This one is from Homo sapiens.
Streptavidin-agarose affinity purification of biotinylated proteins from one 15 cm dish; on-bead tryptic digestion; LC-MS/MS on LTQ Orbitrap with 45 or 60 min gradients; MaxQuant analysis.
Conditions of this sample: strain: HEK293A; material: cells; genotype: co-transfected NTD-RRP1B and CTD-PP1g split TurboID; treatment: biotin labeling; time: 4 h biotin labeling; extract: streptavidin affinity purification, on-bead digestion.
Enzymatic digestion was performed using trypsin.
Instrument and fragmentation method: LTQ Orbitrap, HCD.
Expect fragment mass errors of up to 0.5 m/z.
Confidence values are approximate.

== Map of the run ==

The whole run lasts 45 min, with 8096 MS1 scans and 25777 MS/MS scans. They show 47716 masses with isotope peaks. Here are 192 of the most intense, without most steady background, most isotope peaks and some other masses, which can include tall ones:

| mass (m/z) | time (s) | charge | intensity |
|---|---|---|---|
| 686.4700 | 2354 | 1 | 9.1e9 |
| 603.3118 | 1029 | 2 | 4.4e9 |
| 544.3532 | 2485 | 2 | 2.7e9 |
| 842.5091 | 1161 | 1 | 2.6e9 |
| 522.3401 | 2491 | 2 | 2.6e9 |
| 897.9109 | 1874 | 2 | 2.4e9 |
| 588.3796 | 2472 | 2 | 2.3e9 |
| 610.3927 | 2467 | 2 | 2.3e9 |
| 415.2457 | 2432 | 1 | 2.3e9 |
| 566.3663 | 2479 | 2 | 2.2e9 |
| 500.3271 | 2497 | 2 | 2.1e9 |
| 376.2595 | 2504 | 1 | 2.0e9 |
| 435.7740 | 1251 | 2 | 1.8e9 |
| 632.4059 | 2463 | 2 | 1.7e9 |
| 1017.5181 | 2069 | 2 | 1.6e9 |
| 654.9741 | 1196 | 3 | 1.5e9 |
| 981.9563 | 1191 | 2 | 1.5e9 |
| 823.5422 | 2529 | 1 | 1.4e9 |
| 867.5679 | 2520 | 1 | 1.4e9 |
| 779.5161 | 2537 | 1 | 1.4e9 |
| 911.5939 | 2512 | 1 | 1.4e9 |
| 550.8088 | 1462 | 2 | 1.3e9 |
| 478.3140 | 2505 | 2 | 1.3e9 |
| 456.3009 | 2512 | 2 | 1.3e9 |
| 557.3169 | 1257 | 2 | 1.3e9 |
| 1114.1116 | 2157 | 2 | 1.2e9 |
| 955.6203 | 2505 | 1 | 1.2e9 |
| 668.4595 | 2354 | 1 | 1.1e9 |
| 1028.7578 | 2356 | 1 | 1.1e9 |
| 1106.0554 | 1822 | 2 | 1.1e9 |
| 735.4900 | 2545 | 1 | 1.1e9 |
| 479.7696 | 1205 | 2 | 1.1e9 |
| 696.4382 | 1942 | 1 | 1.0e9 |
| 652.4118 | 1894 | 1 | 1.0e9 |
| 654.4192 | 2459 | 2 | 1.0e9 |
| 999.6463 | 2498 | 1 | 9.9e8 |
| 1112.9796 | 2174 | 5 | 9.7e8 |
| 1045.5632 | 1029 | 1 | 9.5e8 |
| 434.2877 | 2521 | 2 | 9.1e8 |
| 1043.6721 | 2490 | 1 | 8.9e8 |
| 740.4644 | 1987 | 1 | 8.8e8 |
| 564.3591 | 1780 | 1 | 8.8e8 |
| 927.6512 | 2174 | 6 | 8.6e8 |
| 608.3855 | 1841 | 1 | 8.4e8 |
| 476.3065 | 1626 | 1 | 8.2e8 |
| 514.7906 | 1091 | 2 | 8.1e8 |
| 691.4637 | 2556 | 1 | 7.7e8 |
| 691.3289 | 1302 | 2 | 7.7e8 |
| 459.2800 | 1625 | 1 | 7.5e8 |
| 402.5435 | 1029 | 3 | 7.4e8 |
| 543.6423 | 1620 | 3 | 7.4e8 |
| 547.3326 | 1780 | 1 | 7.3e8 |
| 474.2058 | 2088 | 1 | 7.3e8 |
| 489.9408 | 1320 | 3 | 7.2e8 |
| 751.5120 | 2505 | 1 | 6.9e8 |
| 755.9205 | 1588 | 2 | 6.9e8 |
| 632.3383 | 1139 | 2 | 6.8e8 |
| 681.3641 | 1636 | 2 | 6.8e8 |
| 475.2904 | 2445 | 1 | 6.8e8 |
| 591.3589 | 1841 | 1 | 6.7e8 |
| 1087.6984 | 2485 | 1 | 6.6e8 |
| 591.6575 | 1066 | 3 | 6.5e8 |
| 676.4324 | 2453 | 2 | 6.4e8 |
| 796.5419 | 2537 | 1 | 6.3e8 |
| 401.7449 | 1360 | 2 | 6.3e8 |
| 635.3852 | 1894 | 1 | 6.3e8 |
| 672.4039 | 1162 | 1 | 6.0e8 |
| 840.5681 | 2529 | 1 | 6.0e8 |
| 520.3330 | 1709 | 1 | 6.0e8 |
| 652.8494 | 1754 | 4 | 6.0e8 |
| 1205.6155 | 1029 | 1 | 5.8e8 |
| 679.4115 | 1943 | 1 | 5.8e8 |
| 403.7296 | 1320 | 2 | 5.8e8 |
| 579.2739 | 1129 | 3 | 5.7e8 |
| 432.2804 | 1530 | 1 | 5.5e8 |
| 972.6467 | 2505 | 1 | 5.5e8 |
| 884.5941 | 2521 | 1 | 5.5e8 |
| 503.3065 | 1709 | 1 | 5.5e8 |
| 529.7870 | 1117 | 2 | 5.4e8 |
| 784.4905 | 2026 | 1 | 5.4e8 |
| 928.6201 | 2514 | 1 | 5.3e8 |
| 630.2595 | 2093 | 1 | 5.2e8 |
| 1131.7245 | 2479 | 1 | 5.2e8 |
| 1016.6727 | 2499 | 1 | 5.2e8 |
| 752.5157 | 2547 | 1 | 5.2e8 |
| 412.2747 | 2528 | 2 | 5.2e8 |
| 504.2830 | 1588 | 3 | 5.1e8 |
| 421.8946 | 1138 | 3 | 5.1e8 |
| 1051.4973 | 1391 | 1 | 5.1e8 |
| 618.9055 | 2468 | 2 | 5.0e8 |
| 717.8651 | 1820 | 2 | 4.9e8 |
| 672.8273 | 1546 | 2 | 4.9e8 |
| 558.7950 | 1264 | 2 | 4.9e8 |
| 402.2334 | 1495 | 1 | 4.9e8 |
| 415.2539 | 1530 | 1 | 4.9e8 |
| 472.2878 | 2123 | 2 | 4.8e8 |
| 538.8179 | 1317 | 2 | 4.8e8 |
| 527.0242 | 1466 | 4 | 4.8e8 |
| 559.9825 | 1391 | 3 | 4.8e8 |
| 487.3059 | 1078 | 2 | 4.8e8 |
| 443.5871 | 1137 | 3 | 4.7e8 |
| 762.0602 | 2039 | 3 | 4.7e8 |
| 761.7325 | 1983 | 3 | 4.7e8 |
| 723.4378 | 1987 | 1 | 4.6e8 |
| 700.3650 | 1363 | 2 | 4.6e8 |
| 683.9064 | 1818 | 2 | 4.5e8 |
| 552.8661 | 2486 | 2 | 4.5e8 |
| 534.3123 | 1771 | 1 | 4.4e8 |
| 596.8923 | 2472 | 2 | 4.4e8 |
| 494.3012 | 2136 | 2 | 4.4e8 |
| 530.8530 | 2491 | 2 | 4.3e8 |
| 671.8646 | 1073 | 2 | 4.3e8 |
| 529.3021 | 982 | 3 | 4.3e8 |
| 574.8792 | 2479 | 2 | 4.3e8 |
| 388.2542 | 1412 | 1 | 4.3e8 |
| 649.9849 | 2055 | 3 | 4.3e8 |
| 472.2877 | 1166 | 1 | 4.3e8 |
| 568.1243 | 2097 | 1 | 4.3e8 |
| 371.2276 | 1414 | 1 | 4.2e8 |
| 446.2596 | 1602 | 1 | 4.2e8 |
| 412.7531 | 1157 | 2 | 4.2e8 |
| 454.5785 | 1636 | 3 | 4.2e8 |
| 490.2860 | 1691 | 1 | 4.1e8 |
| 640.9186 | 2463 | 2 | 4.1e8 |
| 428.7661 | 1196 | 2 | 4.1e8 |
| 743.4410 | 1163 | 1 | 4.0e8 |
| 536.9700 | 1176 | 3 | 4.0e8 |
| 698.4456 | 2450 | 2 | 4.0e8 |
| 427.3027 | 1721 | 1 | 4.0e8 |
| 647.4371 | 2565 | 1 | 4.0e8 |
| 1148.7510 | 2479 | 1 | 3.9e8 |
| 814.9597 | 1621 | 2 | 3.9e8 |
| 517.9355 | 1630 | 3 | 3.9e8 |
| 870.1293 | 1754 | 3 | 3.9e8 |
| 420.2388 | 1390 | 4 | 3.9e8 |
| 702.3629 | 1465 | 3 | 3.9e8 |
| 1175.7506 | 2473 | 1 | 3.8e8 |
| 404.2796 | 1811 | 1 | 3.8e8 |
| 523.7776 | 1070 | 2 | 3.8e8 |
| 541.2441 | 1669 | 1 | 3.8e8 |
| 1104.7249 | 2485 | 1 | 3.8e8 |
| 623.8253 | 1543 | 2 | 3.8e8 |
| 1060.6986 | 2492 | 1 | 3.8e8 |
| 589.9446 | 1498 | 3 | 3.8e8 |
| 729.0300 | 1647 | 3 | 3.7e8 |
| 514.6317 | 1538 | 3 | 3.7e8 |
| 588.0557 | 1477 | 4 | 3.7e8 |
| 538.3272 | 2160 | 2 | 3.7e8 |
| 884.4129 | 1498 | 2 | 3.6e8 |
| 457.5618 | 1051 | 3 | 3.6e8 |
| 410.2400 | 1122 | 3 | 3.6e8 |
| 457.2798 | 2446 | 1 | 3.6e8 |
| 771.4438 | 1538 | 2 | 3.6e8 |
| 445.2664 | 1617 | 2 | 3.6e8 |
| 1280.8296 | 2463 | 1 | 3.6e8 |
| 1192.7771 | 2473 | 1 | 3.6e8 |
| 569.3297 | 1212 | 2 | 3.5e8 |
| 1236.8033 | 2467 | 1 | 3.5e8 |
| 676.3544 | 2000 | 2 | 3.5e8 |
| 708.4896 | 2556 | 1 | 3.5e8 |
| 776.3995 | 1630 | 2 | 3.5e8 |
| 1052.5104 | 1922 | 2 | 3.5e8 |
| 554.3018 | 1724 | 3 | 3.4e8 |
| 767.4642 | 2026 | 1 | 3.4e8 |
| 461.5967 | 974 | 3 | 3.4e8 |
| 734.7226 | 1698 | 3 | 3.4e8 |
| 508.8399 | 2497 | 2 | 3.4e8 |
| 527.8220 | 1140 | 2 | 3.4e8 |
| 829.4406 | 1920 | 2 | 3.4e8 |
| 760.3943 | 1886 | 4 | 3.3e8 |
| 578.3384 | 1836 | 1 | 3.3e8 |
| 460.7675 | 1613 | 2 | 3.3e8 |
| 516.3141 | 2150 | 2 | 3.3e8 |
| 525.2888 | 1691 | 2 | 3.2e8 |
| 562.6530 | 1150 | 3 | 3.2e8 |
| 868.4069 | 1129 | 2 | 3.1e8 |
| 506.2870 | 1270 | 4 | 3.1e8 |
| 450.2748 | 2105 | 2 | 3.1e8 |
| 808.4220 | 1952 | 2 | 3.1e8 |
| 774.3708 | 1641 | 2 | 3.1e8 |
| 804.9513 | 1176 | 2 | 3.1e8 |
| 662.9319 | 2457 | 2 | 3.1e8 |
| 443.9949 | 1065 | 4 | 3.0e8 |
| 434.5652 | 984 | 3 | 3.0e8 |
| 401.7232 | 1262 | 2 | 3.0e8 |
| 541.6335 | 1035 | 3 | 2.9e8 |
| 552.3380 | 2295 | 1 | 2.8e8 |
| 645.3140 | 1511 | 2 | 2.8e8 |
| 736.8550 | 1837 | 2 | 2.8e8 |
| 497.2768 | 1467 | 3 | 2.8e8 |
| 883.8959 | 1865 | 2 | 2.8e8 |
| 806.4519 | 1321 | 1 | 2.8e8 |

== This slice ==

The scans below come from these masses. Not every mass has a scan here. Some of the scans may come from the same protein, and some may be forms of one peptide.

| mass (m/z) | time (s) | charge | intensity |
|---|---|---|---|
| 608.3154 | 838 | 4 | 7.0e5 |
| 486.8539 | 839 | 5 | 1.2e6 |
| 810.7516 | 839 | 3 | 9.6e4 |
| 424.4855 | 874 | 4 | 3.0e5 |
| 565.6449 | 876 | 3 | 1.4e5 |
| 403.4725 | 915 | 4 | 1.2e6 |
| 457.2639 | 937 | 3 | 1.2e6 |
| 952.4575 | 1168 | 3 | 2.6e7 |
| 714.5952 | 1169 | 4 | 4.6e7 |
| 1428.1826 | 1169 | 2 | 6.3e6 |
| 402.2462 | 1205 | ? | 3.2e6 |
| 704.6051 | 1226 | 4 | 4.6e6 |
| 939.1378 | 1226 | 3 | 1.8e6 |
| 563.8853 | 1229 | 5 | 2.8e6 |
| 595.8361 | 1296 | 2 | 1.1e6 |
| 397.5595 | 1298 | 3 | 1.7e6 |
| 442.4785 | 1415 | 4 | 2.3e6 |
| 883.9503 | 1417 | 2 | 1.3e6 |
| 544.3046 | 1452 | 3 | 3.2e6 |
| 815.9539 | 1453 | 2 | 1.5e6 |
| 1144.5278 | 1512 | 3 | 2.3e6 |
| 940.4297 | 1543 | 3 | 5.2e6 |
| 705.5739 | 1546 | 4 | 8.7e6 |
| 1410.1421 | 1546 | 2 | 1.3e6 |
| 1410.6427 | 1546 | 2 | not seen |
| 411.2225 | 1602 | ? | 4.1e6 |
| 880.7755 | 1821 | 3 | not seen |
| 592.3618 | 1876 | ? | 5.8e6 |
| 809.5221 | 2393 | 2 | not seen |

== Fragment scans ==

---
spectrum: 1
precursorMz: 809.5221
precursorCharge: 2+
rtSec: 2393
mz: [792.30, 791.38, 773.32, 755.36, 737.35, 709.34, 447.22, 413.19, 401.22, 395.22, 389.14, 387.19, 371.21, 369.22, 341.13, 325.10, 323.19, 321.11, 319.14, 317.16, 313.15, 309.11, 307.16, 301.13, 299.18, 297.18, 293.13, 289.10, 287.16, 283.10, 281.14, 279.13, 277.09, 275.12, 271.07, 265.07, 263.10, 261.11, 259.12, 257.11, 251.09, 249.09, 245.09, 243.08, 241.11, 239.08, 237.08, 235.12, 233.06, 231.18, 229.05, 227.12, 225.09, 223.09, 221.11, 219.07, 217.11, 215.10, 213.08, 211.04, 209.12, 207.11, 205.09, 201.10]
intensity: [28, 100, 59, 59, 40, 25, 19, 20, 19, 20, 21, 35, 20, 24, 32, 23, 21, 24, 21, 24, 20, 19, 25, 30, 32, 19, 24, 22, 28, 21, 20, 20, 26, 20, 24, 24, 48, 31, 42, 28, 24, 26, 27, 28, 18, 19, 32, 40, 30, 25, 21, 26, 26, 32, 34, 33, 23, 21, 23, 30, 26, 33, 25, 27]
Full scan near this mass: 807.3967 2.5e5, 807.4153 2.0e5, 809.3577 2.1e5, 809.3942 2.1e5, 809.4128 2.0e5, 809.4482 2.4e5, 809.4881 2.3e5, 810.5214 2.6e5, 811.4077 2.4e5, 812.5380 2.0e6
Peptide: none found

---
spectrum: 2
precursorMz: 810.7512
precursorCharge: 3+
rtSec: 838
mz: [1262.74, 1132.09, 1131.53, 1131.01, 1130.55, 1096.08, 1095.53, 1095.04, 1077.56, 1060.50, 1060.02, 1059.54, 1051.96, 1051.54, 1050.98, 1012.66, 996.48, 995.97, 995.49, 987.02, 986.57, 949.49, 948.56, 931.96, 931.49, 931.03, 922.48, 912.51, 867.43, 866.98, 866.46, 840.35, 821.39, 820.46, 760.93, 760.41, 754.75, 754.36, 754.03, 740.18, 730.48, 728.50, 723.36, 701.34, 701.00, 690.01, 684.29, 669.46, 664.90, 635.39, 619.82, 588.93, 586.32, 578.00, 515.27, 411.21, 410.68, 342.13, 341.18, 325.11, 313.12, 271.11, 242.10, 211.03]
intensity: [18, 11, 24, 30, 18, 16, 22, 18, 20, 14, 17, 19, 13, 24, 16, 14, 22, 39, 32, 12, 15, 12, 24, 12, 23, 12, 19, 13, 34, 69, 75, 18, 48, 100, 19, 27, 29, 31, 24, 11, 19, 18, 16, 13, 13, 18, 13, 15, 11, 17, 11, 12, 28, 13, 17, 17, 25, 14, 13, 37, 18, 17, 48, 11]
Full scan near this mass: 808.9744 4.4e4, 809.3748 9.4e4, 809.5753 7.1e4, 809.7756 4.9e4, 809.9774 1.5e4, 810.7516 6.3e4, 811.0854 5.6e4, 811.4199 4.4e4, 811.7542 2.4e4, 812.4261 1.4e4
Peptide: AVAAQEEPDKEGKEKPHAGVSPR
Certainty: very strong
Other possibilities: none close
Peak identities: 820.46 y8, 866.46 y16^2, 242.10 b3, 821.39 y8 isotope, 995.97 y18^2, 754.36 y21^3, 586.32 y6, 760.41 y14^2, 410.68 y8^2, 948.56 y9, 1095.53 y20^2, 1077.56 y10, 1130.55 y21^2, 313.12 b4, 1262.74 y12, 515.27 y5, 1060.02 y19^2, 723.36 y7, 342.13 y3-NH3, 341.18 y3-H2O, 931.03 y17^2, 949.49 y9 isotope

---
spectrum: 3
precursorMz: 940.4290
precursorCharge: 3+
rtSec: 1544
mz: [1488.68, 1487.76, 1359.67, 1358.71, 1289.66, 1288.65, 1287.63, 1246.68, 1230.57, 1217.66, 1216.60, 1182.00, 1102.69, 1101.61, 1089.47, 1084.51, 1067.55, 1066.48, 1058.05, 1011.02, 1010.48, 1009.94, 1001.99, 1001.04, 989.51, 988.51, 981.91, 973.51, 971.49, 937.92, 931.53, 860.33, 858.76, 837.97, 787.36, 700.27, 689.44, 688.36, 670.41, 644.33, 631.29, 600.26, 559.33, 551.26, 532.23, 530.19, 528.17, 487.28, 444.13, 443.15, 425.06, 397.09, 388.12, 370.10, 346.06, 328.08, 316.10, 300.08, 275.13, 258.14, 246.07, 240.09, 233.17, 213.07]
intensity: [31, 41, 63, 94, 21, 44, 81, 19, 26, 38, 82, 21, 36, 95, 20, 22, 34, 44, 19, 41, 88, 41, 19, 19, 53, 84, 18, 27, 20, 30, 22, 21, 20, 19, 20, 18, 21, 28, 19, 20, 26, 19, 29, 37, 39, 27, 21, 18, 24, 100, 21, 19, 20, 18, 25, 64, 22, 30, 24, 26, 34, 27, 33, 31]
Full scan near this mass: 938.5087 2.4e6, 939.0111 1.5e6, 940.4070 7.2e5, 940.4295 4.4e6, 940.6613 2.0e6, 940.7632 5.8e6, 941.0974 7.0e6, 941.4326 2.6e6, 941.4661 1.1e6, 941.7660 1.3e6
Peptide: SASPDDDLGSSNWEAADLGNEERKQK
Certainty: very strong
Other possibilities: none close
Peak identities: 1101.61 y9, 1358.71 y12, 1010.48 y18^2, 988.51 y8, 1216.60 y10, 1287.63 y11, 1359.67 y12 isotope, 989.51 y8 isotope, 1288.65 y11 isotope, 1066.48 y19^2 or b21^2, 1487.76 y13, 1217.66 y10 isotope, 551.26 y9^2, 1102.69 y9 isotope, 246.07 b3, 1488.68 y13 isotope, 937.92 y16^2, 559.33 y4, 688.36 y5, 258.14 y2-NH3, 275.13 y2, 1084.51 y9-NH3, 931.53 y7, 860.33 b17^2, 1182.00 y21^2, 971.49 y8-NH3, 644.33 y11^2, 858.76 y23^3, 670.41 y5-H2O, 1001.04 y18-H2O^2, 981.91 y17^2

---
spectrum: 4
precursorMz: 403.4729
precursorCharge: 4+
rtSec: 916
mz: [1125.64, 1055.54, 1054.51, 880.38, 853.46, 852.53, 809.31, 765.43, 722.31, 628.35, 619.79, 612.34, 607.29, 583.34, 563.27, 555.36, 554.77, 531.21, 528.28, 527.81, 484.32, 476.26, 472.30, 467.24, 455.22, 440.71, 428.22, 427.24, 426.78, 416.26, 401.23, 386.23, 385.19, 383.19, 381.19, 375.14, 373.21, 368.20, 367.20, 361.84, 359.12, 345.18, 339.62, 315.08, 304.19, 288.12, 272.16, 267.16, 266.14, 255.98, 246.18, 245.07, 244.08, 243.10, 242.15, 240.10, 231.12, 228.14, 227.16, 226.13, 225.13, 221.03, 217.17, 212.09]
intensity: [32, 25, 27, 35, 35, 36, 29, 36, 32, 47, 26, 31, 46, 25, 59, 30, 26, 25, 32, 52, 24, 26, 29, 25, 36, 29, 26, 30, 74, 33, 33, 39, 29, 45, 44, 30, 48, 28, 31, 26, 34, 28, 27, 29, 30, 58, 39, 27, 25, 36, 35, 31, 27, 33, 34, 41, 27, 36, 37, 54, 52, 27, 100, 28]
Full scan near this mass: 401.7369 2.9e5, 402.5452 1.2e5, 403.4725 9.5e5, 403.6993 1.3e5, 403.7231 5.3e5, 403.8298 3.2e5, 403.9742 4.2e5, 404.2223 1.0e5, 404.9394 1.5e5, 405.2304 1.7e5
Peptide: IKMIASDSHRPEVK
Certainty: very strong
Other possibilities: none close
Peak identities: 426.78 y7^2, 563.27 y10^2, 527.81 y9^2, 373.21 b3, 628.35 y5, 852.53 y7, 765.43 y6, 246.18 y2, 242.15 b2, 1125.64 y10, 375.14 y3, 472.30 y4, 345.18 a3, 1054.51 y9, 554.77 y10-NH3^2 or y10-H2O^2, 619.79 y11^2, 484.32 y8^2

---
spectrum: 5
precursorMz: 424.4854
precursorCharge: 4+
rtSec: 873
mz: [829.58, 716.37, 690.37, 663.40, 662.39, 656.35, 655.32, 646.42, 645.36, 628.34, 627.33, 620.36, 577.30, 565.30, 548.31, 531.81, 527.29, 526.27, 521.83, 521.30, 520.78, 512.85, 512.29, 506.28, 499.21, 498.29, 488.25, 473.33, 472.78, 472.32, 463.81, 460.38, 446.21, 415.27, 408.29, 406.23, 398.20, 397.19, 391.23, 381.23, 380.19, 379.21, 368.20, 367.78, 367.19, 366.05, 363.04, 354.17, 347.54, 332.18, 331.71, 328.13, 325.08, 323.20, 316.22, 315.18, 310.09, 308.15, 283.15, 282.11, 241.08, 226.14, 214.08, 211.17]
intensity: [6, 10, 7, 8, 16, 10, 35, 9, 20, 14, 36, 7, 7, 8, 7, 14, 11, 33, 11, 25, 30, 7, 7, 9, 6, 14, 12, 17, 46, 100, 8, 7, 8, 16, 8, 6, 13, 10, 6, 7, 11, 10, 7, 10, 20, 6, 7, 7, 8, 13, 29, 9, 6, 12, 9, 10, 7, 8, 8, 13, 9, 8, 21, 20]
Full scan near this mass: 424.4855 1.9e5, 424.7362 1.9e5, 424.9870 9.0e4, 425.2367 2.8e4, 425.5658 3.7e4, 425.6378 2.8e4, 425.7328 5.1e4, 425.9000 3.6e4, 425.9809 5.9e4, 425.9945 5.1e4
Peptide: GRPSQEPPLAPPHRR
Certainty: very strong
Other possibilities: none close
Peak identities: 472.32 y8^2, 627.33 a6, 655.32 b6, 526.27 b5, 520.78 y9^2, 331.71 y5^2, 214.08 b2, 367.19 y6^2, 645.36 y5-NH3, 662.39 y5, 498.29 a5, 398.20 b4, 380.19 b4-H2O, 527.29 b5 isotope, 716.37 y6-NH3, 656.35 b6 isotope, 646.42 y5-NH3 isotope, 328.13 b6^2, 565.30 y4, 663.40 y5 isotope, 548.31 y4-NH3

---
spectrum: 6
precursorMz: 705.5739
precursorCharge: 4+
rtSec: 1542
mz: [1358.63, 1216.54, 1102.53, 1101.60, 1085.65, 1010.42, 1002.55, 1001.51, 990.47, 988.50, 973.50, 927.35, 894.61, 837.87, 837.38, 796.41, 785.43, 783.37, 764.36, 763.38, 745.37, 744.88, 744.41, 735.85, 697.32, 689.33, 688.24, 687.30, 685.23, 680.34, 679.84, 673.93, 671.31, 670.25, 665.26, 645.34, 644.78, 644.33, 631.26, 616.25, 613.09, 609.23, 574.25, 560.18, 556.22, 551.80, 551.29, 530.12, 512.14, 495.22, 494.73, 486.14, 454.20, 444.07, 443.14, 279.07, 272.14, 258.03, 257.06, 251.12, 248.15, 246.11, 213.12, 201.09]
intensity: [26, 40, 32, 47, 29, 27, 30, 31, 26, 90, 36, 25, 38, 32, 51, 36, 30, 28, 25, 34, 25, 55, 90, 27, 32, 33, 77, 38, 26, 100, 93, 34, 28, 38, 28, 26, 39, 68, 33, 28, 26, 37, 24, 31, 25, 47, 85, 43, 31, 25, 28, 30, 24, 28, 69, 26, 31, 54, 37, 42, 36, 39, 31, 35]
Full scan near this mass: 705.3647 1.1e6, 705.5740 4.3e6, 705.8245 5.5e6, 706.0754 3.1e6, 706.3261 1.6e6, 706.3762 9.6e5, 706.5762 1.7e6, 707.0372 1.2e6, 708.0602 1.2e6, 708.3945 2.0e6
The same neutral mass as scan 3, in a different charge state and at about the same time. Shared peaks include that scan's b3, y8, y9, y9^2, y10, y11^2, y12 and y18^2.
Peptide: SASPDDDLGSSNWEAADLGNEERKQK
Certainty: strong
Other possibilities: none close
Peak identities: 679.84 y12^2, 744.41 y13^2, 988.50 y8, 551.29 y9^2, 688.24 b7, 644.33 y11^2, 837.38 y14^2, 1101.60 y9, 1216.54 y10, 246.11 b3, 670.25 b7-H2O, 894.61 y15^2, 673.93 y18^3, 689.33 b7 isotope, 1102.53 y9 isotope, 783.37 b8-H2O, 494.73 y8^2, 1010.42 y18^2, 735.85 y13-NH3^2 or y13-H2O^2, 1358.63 y12, 556.22 b6-NH3, 927.35 b10-H2O

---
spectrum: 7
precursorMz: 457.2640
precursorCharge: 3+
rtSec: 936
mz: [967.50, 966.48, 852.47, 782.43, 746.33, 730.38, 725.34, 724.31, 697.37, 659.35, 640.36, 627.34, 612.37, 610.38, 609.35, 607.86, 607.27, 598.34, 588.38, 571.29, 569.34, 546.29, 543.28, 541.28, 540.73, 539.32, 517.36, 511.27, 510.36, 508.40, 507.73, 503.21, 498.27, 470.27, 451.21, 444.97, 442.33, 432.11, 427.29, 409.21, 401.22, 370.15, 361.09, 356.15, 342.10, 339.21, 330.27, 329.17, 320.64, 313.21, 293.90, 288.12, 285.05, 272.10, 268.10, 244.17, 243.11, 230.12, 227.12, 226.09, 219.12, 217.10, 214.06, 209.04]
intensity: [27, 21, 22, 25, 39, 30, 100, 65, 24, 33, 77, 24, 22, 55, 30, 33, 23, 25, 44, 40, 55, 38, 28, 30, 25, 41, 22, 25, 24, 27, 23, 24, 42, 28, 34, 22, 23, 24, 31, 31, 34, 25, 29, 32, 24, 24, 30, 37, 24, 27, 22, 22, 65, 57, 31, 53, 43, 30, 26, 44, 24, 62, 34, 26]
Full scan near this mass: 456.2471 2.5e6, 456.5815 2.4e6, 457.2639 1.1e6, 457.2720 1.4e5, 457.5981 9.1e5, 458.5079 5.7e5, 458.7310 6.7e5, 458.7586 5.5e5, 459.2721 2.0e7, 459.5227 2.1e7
Peptide: GRAAAAAAAAAVSRR
Certainty: very strong
Other possibilities: none close
Peak identities: 640.36 b8, 285.05 b3 or b7^2, 569.34 b7, 244.17 y7^3, 588.38 y5, 498.27 b6, 401.22 y8^2, 214.06 b2, 451.21 precursor-H2O^3, 659.35 y6, 356.15 b4 or b9^2, 409.21 b5-H2O, 427.29 b11^2 or b5, 268.10 y8^3 or b3-NH3, 730.38 y7, 543.28 y12^2, 470.27 a6, 313.21 y2-H2O, 511.27 b13-H2O^2, 782.43 b10, 598.34 b14^2, 339.21 b4-NH3 or y11^3, 320.64 b8^2, 507.73 y11^2, 517.36 y4

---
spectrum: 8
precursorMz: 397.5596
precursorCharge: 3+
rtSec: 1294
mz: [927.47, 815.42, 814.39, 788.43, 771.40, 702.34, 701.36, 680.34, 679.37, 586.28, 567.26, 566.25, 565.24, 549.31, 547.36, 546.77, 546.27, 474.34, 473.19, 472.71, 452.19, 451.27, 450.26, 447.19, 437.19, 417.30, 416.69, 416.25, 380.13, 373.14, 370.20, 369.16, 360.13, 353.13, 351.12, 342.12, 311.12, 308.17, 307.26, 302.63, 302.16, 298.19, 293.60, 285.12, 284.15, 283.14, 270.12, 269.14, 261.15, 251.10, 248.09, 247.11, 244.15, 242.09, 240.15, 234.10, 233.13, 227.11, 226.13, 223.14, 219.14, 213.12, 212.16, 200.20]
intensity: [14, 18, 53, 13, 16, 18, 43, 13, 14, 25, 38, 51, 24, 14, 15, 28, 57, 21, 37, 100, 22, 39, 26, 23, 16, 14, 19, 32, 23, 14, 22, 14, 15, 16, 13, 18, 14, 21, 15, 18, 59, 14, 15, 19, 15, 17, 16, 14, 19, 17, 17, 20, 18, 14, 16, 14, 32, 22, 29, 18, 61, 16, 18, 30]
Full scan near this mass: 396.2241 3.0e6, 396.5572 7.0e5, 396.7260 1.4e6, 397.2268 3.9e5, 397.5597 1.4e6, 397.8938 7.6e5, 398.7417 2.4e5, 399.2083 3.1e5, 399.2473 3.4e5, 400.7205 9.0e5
Peptide: VFLLDRGNTR
Certainty: strong
Other possibilities: none close
Peak identities: 472.71 y8^2, 219.14 a2, 302.16 y5^2, 546.27 y9^2, 416.25 y7^2, 447.19 y4, 247.11 b2, 360.13 b3 or y6^2, 373.14 y3-NH3 or b6^2

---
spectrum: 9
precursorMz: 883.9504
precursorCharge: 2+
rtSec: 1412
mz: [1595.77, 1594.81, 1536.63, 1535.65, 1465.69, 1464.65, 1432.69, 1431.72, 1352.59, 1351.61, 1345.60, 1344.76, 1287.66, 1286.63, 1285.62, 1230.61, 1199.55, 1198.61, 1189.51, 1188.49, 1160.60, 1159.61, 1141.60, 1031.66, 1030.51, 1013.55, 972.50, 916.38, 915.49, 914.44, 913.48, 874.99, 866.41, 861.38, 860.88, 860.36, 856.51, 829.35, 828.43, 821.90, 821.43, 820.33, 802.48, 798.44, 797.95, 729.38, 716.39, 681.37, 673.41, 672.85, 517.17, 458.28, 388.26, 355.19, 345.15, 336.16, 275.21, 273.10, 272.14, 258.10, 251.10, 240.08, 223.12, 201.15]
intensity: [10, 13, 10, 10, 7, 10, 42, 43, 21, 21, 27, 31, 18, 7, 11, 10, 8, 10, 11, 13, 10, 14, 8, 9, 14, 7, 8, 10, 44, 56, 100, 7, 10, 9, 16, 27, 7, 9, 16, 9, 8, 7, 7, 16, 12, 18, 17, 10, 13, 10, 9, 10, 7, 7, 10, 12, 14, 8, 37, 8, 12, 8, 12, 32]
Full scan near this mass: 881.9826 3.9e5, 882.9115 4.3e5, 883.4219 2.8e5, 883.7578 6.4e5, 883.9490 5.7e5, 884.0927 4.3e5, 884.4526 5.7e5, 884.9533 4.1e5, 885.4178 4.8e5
Peptide: TAYSGGAEDLERELKK
Certainty: very strong
Other possibilities: none close
Peak identities: 1431.72 y13, 1432.69 y13 isotope, 1344.76 y12, 1345.60 y12 isotope, 1351.61 a13, 1287.66 y11, 716.39 y13^2, 275.21 y2, 1159.61 y9, 1030.51 y8, 673.41 y5, 1594.81 y14, 336.16 b3, 797.95 y14^2, 1464.65 a14, 1230.61 y10, 672.85 y12^2, 1160.60 y9 isotope, 1595.77 y14 isotope, 1031.66 y8 isotope, 258.10 y2-NH3, 1141.60 y9-H2O, 1013.55 y8-NH3, 388.26 y3, 802.48 y6, 874.99 precursor-H2O^2

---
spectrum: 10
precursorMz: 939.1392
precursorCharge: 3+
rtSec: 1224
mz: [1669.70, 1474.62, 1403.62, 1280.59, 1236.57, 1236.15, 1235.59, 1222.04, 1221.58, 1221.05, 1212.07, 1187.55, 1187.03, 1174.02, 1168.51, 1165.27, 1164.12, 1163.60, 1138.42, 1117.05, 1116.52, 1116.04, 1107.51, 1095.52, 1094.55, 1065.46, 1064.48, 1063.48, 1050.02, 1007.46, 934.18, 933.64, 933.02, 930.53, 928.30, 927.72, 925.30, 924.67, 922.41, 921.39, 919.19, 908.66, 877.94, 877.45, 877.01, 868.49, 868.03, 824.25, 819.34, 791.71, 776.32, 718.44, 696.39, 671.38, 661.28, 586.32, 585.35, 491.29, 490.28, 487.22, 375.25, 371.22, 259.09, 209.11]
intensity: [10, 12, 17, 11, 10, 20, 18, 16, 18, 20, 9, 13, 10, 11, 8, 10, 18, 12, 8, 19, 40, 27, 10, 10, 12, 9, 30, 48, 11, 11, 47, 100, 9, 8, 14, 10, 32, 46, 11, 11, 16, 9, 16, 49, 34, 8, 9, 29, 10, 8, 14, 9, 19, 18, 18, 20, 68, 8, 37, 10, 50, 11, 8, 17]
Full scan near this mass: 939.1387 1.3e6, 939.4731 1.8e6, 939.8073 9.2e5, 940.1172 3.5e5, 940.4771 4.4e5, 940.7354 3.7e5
Peptide: TIRVDHVSNYRAPKDSEEIDDVTR
Certainty: strong
Other possibilities: none close
Peak identities: 585.35 b5, 375.25 y3, 877.45 b15^2, 1063.48 y9, 1116.52 y19^2, 490.28 y4, 1064.48 y9 isotope, 1221.05 b21^2, 586.32 b5 isotope, 671.38 b11^2, 1403.62 y12, 776.32 b20^3, 1163.60 b20^2, 1474.62 y13, 371.22 b3, 1050.02 b18^2, 1174.02 y20^2, 819.34 b14^2, 718.44 y6, 1212.07 b21-H2O^2, 868.03 b15-H2O^2 or y22^3, 491.29 y4 isotope, 259.09 y2-NH3, 1168.51 b10-NH3

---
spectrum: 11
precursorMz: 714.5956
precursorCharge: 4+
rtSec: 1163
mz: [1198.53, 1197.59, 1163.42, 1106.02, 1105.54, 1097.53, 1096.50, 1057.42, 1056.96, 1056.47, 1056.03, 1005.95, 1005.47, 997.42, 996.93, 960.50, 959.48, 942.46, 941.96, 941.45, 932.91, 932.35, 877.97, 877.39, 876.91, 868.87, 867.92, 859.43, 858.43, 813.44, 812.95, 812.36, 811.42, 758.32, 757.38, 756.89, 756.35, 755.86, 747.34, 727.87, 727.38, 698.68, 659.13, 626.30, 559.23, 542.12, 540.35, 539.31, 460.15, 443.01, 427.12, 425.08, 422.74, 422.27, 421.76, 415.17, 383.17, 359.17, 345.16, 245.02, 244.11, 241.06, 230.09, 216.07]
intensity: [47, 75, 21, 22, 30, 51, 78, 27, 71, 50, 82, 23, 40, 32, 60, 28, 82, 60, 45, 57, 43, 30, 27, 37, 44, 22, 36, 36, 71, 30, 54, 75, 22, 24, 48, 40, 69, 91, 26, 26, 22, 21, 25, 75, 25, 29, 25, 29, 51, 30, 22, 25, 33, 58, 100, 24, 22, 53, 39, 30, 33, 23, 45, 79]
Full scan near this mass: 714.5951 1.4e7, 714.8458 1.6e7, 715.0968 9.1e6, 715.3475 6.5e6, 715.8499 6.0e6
Peptide: SVTNEDVTQEELGGAKTHTTMSGVAHR
Certainty: very strong
Other possibilities: none close
Peak identities: 755.86 y15^2, 959.48 y9, 1056.03 y20^2, 1096.50 y10, 1197.59 y11, 626.30 y6, 812.36 y16^2, 858.43 y8, 941.45 y18^2, 1097.53 y10 isotope, 757.38 y7, 1198.53 y11 isotope, 876.91 y17^2, 1005.47 y19^2, 859.43 y8 isotope, 1105.54 y21^2, 542.12 y16^3, 539.31 y5, 960.50 y9 isotope, 747.34 y15-NH3^2 or y15-H2O^2, 758.32 y7 isotope, 383.17 y3, 727.38 y14^2 or b7-H2O, 1163.42 y22^2

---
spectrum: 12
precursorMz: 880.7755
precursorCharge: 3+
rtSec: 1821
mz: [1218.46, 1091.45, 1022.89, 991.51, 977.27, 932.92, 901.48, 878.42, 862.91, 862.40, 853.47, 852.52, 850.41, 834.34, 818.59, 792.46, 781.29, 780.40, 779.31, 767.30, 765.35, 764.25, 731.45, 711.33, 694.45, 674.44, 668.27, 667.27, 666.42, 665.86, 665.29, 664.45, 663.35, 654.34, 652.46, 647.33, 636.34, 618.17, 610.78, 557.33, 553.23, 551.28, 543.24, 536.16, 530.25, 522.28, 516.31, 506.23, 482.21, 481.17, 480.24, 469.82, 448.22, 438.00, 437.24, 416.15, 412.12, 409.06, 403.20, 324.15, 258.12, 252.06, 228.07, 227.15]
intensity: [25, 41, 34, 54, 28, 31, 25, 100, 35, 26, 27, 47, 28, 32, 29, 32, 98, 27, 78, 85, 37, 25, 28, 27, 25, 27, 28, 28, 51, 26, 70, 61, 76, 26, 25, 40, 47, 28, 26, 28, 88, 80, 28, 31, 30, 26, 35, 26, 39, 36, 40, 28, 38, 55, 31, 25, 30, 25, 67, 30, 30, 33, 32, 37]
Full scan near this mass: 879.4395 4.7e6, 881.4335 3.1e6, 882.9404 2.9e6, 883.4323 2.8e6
Peptide: no confident match

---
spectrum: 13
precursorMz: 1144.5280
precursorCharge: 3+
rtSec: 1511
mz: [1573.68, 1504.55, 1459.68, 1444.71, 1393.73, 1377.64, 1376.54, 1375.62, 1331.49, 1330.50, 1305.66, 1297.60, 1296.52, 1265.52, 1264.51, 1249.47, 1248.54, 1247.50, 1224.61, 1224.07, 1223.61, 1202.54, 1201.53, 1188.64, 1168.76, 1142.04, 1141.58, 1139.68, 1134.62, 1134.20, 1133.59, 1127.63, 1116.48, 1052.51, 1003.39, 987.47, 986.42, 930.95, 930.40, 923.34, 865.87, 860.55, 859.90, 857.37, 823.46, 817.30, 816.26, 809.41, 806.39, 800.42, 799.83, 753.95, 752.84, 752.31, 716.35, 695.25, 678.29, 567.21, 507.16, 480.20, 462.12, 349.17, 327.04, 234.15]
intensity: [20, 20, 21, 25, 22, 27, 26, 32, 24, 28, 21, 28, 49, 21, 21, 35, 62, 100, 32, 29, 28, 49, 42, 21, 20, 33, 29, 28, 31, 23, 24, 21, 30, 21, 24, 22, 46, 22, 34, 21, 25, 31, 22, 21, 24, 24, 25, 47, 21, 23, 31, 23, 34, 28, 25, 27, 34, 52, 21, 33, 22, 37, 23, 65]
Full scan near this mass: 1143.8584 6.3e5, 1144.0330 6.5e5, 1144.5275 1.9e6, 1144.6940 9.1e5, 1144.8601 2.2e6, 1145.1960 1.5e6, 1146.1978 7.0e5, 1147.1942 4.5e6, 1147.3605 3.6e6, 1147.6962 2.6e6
Peptide: STSHFRTGEEDKKINEELESQYQQSMDSK
Certainty: very strong
Other possibilities: none close
Peak identities: 1247.50 b11, 234.15 y2, 1248.54 b11 isotope, 567.21 y5, 986.42 y8, 1201.53 y10, 349.17 y3, 678.29 y6-NH3, 752.84 b13^2, 930.40 b16^2, 480.20 y4, 1375.62 b12, 1116.48 b19^2, 1224.07 b21^2, 1141.58 y19-H2O^2, 1330.50 y11, 695.25 y6, 1376.54 b12 isotope, 716.35 b6, 816.26 b21^3, 865.87 b15^2, 823.46 y7, 1003.39 b9, 1331.49 y11 isotope, 987.47 y8 isotope, 462.12 y4-H2O, 806.39 y7-NH3

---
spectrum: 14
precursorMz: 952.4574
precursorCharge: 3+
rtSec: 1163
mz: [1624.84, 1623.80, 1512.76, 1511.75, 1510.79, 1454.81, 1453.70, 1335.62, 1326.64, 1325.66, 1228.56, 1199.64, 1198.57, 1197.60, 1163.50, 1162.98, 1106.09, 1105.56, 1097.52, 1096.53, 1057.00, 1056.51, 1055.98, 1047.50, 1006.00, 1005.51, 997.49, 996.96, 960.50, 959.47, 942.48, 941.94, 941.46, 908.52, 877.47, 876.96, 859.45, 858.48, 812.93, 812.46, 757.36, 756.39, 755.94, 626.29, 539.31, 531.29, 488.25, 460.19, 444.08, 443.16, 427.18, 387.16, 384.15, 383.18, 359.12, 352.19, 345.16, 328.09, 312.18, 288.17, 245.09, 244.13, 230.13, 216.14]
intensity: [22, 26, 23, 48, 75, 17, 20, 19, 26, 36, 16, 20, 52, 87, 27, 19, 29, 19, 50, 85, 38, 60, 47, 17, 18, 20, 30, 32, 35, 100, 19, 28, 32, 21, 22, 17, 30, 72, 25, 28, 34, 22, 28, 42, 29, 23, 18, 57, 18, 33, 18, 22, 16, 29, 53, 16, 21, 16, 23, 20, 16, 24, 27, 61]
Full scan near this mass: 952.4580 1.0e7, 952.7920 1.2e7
Same neutral mass as scan 11, in a different charge state and at about the same time. The peaks in common include that scan's y15^2, y16^2, y17^2, y18^2, y19^2, y20^2, y21^2 and y22^2.
Peptide: SVTNEDVTQEELGGAKTHTTMSGVAHR
Certainty: very strong
Other possibilities: none close
Peak identities: 959.47 y9, 1197.60 y11, 1096.53 y10, 1510.79 y15, 858.48 y8, 1056.51 y20^2, 1198.57 y11 isotope, 1097.52 y10 isotope, 1511.75 y15 isotope, 626.29 y6, 1325.66 y12, 960.50 y9 isotope, 757.36 y7, 941.46 y18^2, 859.45 y8 isotope, 539.31 y5, 383.18 y3, 755.94 y15^2, 812.46 y16^2, 1163.50 y22^2, 1326.64 y12 isotope, 1623.80 y16, 312.18 y2, 531.29 b5, 1624.84 y16 isotope, 1005.51 y19^2, 288.17 b3, 1453.70 y14, 1335.62 y25^2, 1105.56 y21^2, 1047.50 y20-NH3^2 or y20-H2O^2, 1454.81 y14 isotope, 876.96 y17^2, 1228.56 b24-NH3^2 or b24-H2O^2

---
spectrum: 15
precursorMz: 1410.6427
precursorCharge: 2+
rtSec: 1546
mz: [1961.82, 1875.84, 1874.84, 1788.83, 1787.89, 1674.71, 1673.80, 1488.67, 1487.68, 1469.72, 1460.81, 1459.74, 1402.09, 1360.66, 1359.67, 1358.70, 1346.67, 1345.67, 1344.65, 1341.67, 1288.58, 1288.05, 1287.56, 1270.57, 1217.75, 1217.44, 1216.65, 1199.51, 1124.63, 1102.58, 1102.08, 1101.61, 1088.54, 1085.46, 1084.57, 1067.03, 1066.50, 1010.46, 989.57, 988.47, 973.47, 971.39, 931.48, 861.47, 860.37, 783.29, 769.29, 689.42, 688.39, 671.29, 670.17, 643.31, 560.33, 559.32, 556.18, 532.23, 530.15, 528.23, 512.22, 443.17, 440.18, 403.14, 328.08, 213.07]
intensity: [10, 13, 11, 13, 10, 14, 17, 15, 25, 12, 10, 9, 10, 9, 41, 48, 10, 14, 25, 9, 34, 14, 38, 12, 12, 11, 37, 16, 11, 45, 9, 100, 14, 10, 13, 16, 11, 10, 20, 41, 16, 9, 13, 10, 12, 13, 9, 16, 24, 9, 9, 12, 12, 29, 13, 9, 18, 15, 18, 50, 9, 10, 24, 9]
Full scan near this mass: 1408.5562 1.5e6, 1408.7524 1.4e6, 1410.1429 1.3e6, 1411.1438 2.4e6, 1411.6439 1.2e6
Peptide: SASPDDDLGSSNWEAADLGNEERKQK picked at isotope +1
Certainty: strong
Other possibilities: SASPDDDLGSSN(deam)WEAADLGNEERKQK (very weak)
The extra dalton could be deamidation or an isotope peak.
Peak identities (first sequence): 1101.61 y9, 1358.70 y12, 988.47 y8, 1359.67 y12 isotope, 1287.56 y11, 1216.65 y10, 559.32 y4, 1487.68 y13, 688.39 y5, 989.57 y8 isotope, 1673.80 y14, 1199.51 y10-NH3, 1488.67 y13 isotope, 1288.05 y23^2, 1674.71 y14 isotope, 931.48 y7, 783.29 b8-H2O, 1875.84 y16 isotope, 1084.57 y9-NH3, 556.18 b6-NH3, 1788.83 y15 isotope, 1270.57 y11-NH3, 560.33 y4 isotope, 1469.72 y13-H2O, 1066.50 y19^2, 1874.84 y16, 1010.46 y18^2, 1085.46 y9-NH3 isotope, 1787.89 y15, 403.14 y3, 1961.82 y17, 670.17 b7-H2O, 440.18 b5-H2O, 971.39 y8-NH3, 1341.67 y12-NH3

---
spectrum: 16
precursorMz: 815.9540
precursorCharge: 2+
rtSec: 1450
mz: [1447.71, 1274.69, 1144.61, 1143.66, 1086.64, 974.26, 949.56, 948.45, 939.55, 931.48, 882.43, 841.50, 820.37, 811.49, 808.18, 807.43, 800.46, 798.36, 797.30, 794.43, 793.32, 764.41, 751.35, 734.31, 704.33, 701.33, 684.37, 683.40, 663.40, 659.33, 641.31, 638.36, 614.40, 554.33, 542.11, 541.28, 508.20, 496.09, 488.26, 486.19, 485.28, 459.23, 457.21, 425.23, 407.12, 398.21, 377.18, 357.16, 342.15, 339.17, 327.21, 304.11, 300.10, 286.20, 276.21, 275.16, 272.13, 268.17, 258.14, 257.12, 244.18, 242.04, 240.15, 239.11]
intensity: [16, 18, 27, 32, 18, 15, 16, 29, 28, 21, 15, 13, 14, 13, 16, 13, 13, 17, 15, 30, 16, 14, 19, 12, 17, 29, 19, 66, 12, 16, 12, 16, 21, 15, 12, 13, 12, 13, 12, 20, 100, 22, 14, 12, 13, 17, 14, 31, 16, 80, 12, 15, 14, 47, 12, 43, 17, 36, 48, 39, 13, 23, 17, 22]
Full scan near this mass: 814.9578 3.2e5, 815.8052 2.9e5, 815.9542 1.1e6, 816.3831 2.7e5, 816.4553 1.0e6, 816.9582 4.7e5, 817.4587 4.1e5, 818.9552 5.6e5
Peptide: AITAMGFKQPTPIQK
Certainty: very strong
Other possibilities: none close
Peak identities: 485.28 y4, 339.17 b4-H2O, 683.40 y6, 258.14 a3, 286.20 b3, 275.16 y2, 257.12 y2-H2O, 268.17 b3-H2O, 1143.66 y10, 357.16 b4, 794.43 y7-NH3, 948.45 b9, 939.55 y8, 1144.61 y10 isotope, 931.48 b9-NH3, 486.19 y4 isotope, 684.37 y6 isotope, 1274.69 y11, 1086.64 y9, 949.56 b9 isotope, 820.37 b8, 811.49 y7, 488.26 b5

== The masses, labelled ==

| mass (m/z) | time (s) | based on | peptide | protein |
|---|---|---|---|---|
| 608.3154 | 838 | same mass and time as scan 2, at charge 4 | AVAAQEEPDKEGKEKPHAGVSPR | RSBN1 |
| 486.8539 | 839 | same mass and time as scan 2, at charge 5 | AVAAQEEPDKEGKEKPHAGVSPR | RSBN1 |
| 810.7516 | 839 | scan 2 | AVAAQEEPDKEGKEKPHAGVSPR | RSBN1 |
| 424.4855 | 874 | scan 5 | GRPSQEPPLAPPHRR | RSBN1 |
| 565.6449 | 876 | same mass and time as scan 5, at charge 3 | GRPSQEPPLAPPHRR | RSBN1 |
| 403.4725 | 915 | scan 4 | IKMIASDSHRPEVK | BCLAF1 |
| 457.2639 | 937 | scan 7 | GRAAAAAAAAAVSRR | ZFP91 |
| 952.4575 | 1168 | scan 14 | SVTNEDVTQEELGGAKTHTTMSGVAHR | PCCB |
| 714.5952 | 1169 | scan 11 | SVTNEDVTQEELGGAKTHTTMSGVAHR | PCCB |
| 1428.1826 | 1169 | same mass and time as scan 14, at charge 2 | SVTNEDVTQEELGGAKTHTTMSGVAHR | PCCB |
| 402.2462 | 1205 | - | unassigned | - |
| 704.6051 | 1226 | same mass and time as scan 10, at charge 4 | TIRVDHVSNYRAPKDSEEIDDVTR | RBMX2 |
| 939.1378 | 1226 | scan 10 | TIRVDHVSNYRAPKDSEEIDDVTR | RBMX2 |
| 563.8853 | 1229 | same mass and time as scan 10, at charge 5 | TIRVDHVSNYRAPKDSEEIDDVTR | RBMX2 |
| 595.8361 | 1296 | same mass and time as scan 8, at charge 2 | VFLLDRGNTR | BCLAF1 |
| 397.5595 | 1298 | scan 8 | VFLLDRGNTR | BCLAF1 |
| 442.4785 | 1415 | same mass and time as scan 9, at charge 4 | TAYSGGAEDLERELKK | RBMX2 |
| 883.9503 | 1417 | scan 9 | TAYSGGAEDLERELKK | RBMX2 |
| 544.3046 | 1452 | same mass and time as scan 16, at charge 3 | AITAMGFKQPTPIQK | DDX27 |
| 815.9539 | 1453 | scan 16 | AITAMGFKQPTPIQK | DDX27 |
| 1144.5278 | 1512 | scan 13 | STSHFRTGEEDKKINEELESQYQQSMDSK | SMAP |
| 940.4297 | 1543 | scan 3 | SASPDDDLGSSNWEAADLGNEERKQK | SMAP |
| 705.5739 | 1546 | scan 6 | SASPDDDLGSSNWEAADLGNEERKQK | SMAP |
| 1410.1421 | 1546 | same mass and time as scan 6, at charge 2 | SASPDDDLGSSNWEAADLGNEERKQK | SMAP |
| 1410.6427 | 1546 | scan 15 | SASPDDDLGSSNWEAADLGNEERKQK picked at isotope +1 | SMAP |
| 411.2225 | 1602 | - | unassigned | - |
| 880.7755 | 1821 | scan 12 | unassigned | - |
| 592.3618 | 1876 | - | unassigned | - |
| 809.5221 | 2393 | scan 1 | unassigned | - |

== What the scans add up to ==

- Scans 2 and 5: 2 peptides of Lysine-specific demethylase 9 (RSBN1, Q5VWQ0). These scans cover residues 61-83 and 101-115 of its 802 residues.
- Scans 3, 6, 13 and 15: 2 peptides of Small acidic protein (SMAP, O00193). These scans cover residues 15-40 and 63-91 of its 183 residues.
- Scans 4 and 8: 2 peptides of Bcl-2-associated transcription factor 1 (BCLAF1, Q9NYF8). These scans cover residues 347-356 and 535-548 of its 920 residues.
- Scans 9 and 10: 2 peptides of RNA-binding motif protein, X-linked 2 (RBMX2, Q9Y388). These scans cover residues 106-129 and 229-244 of its 322 residues.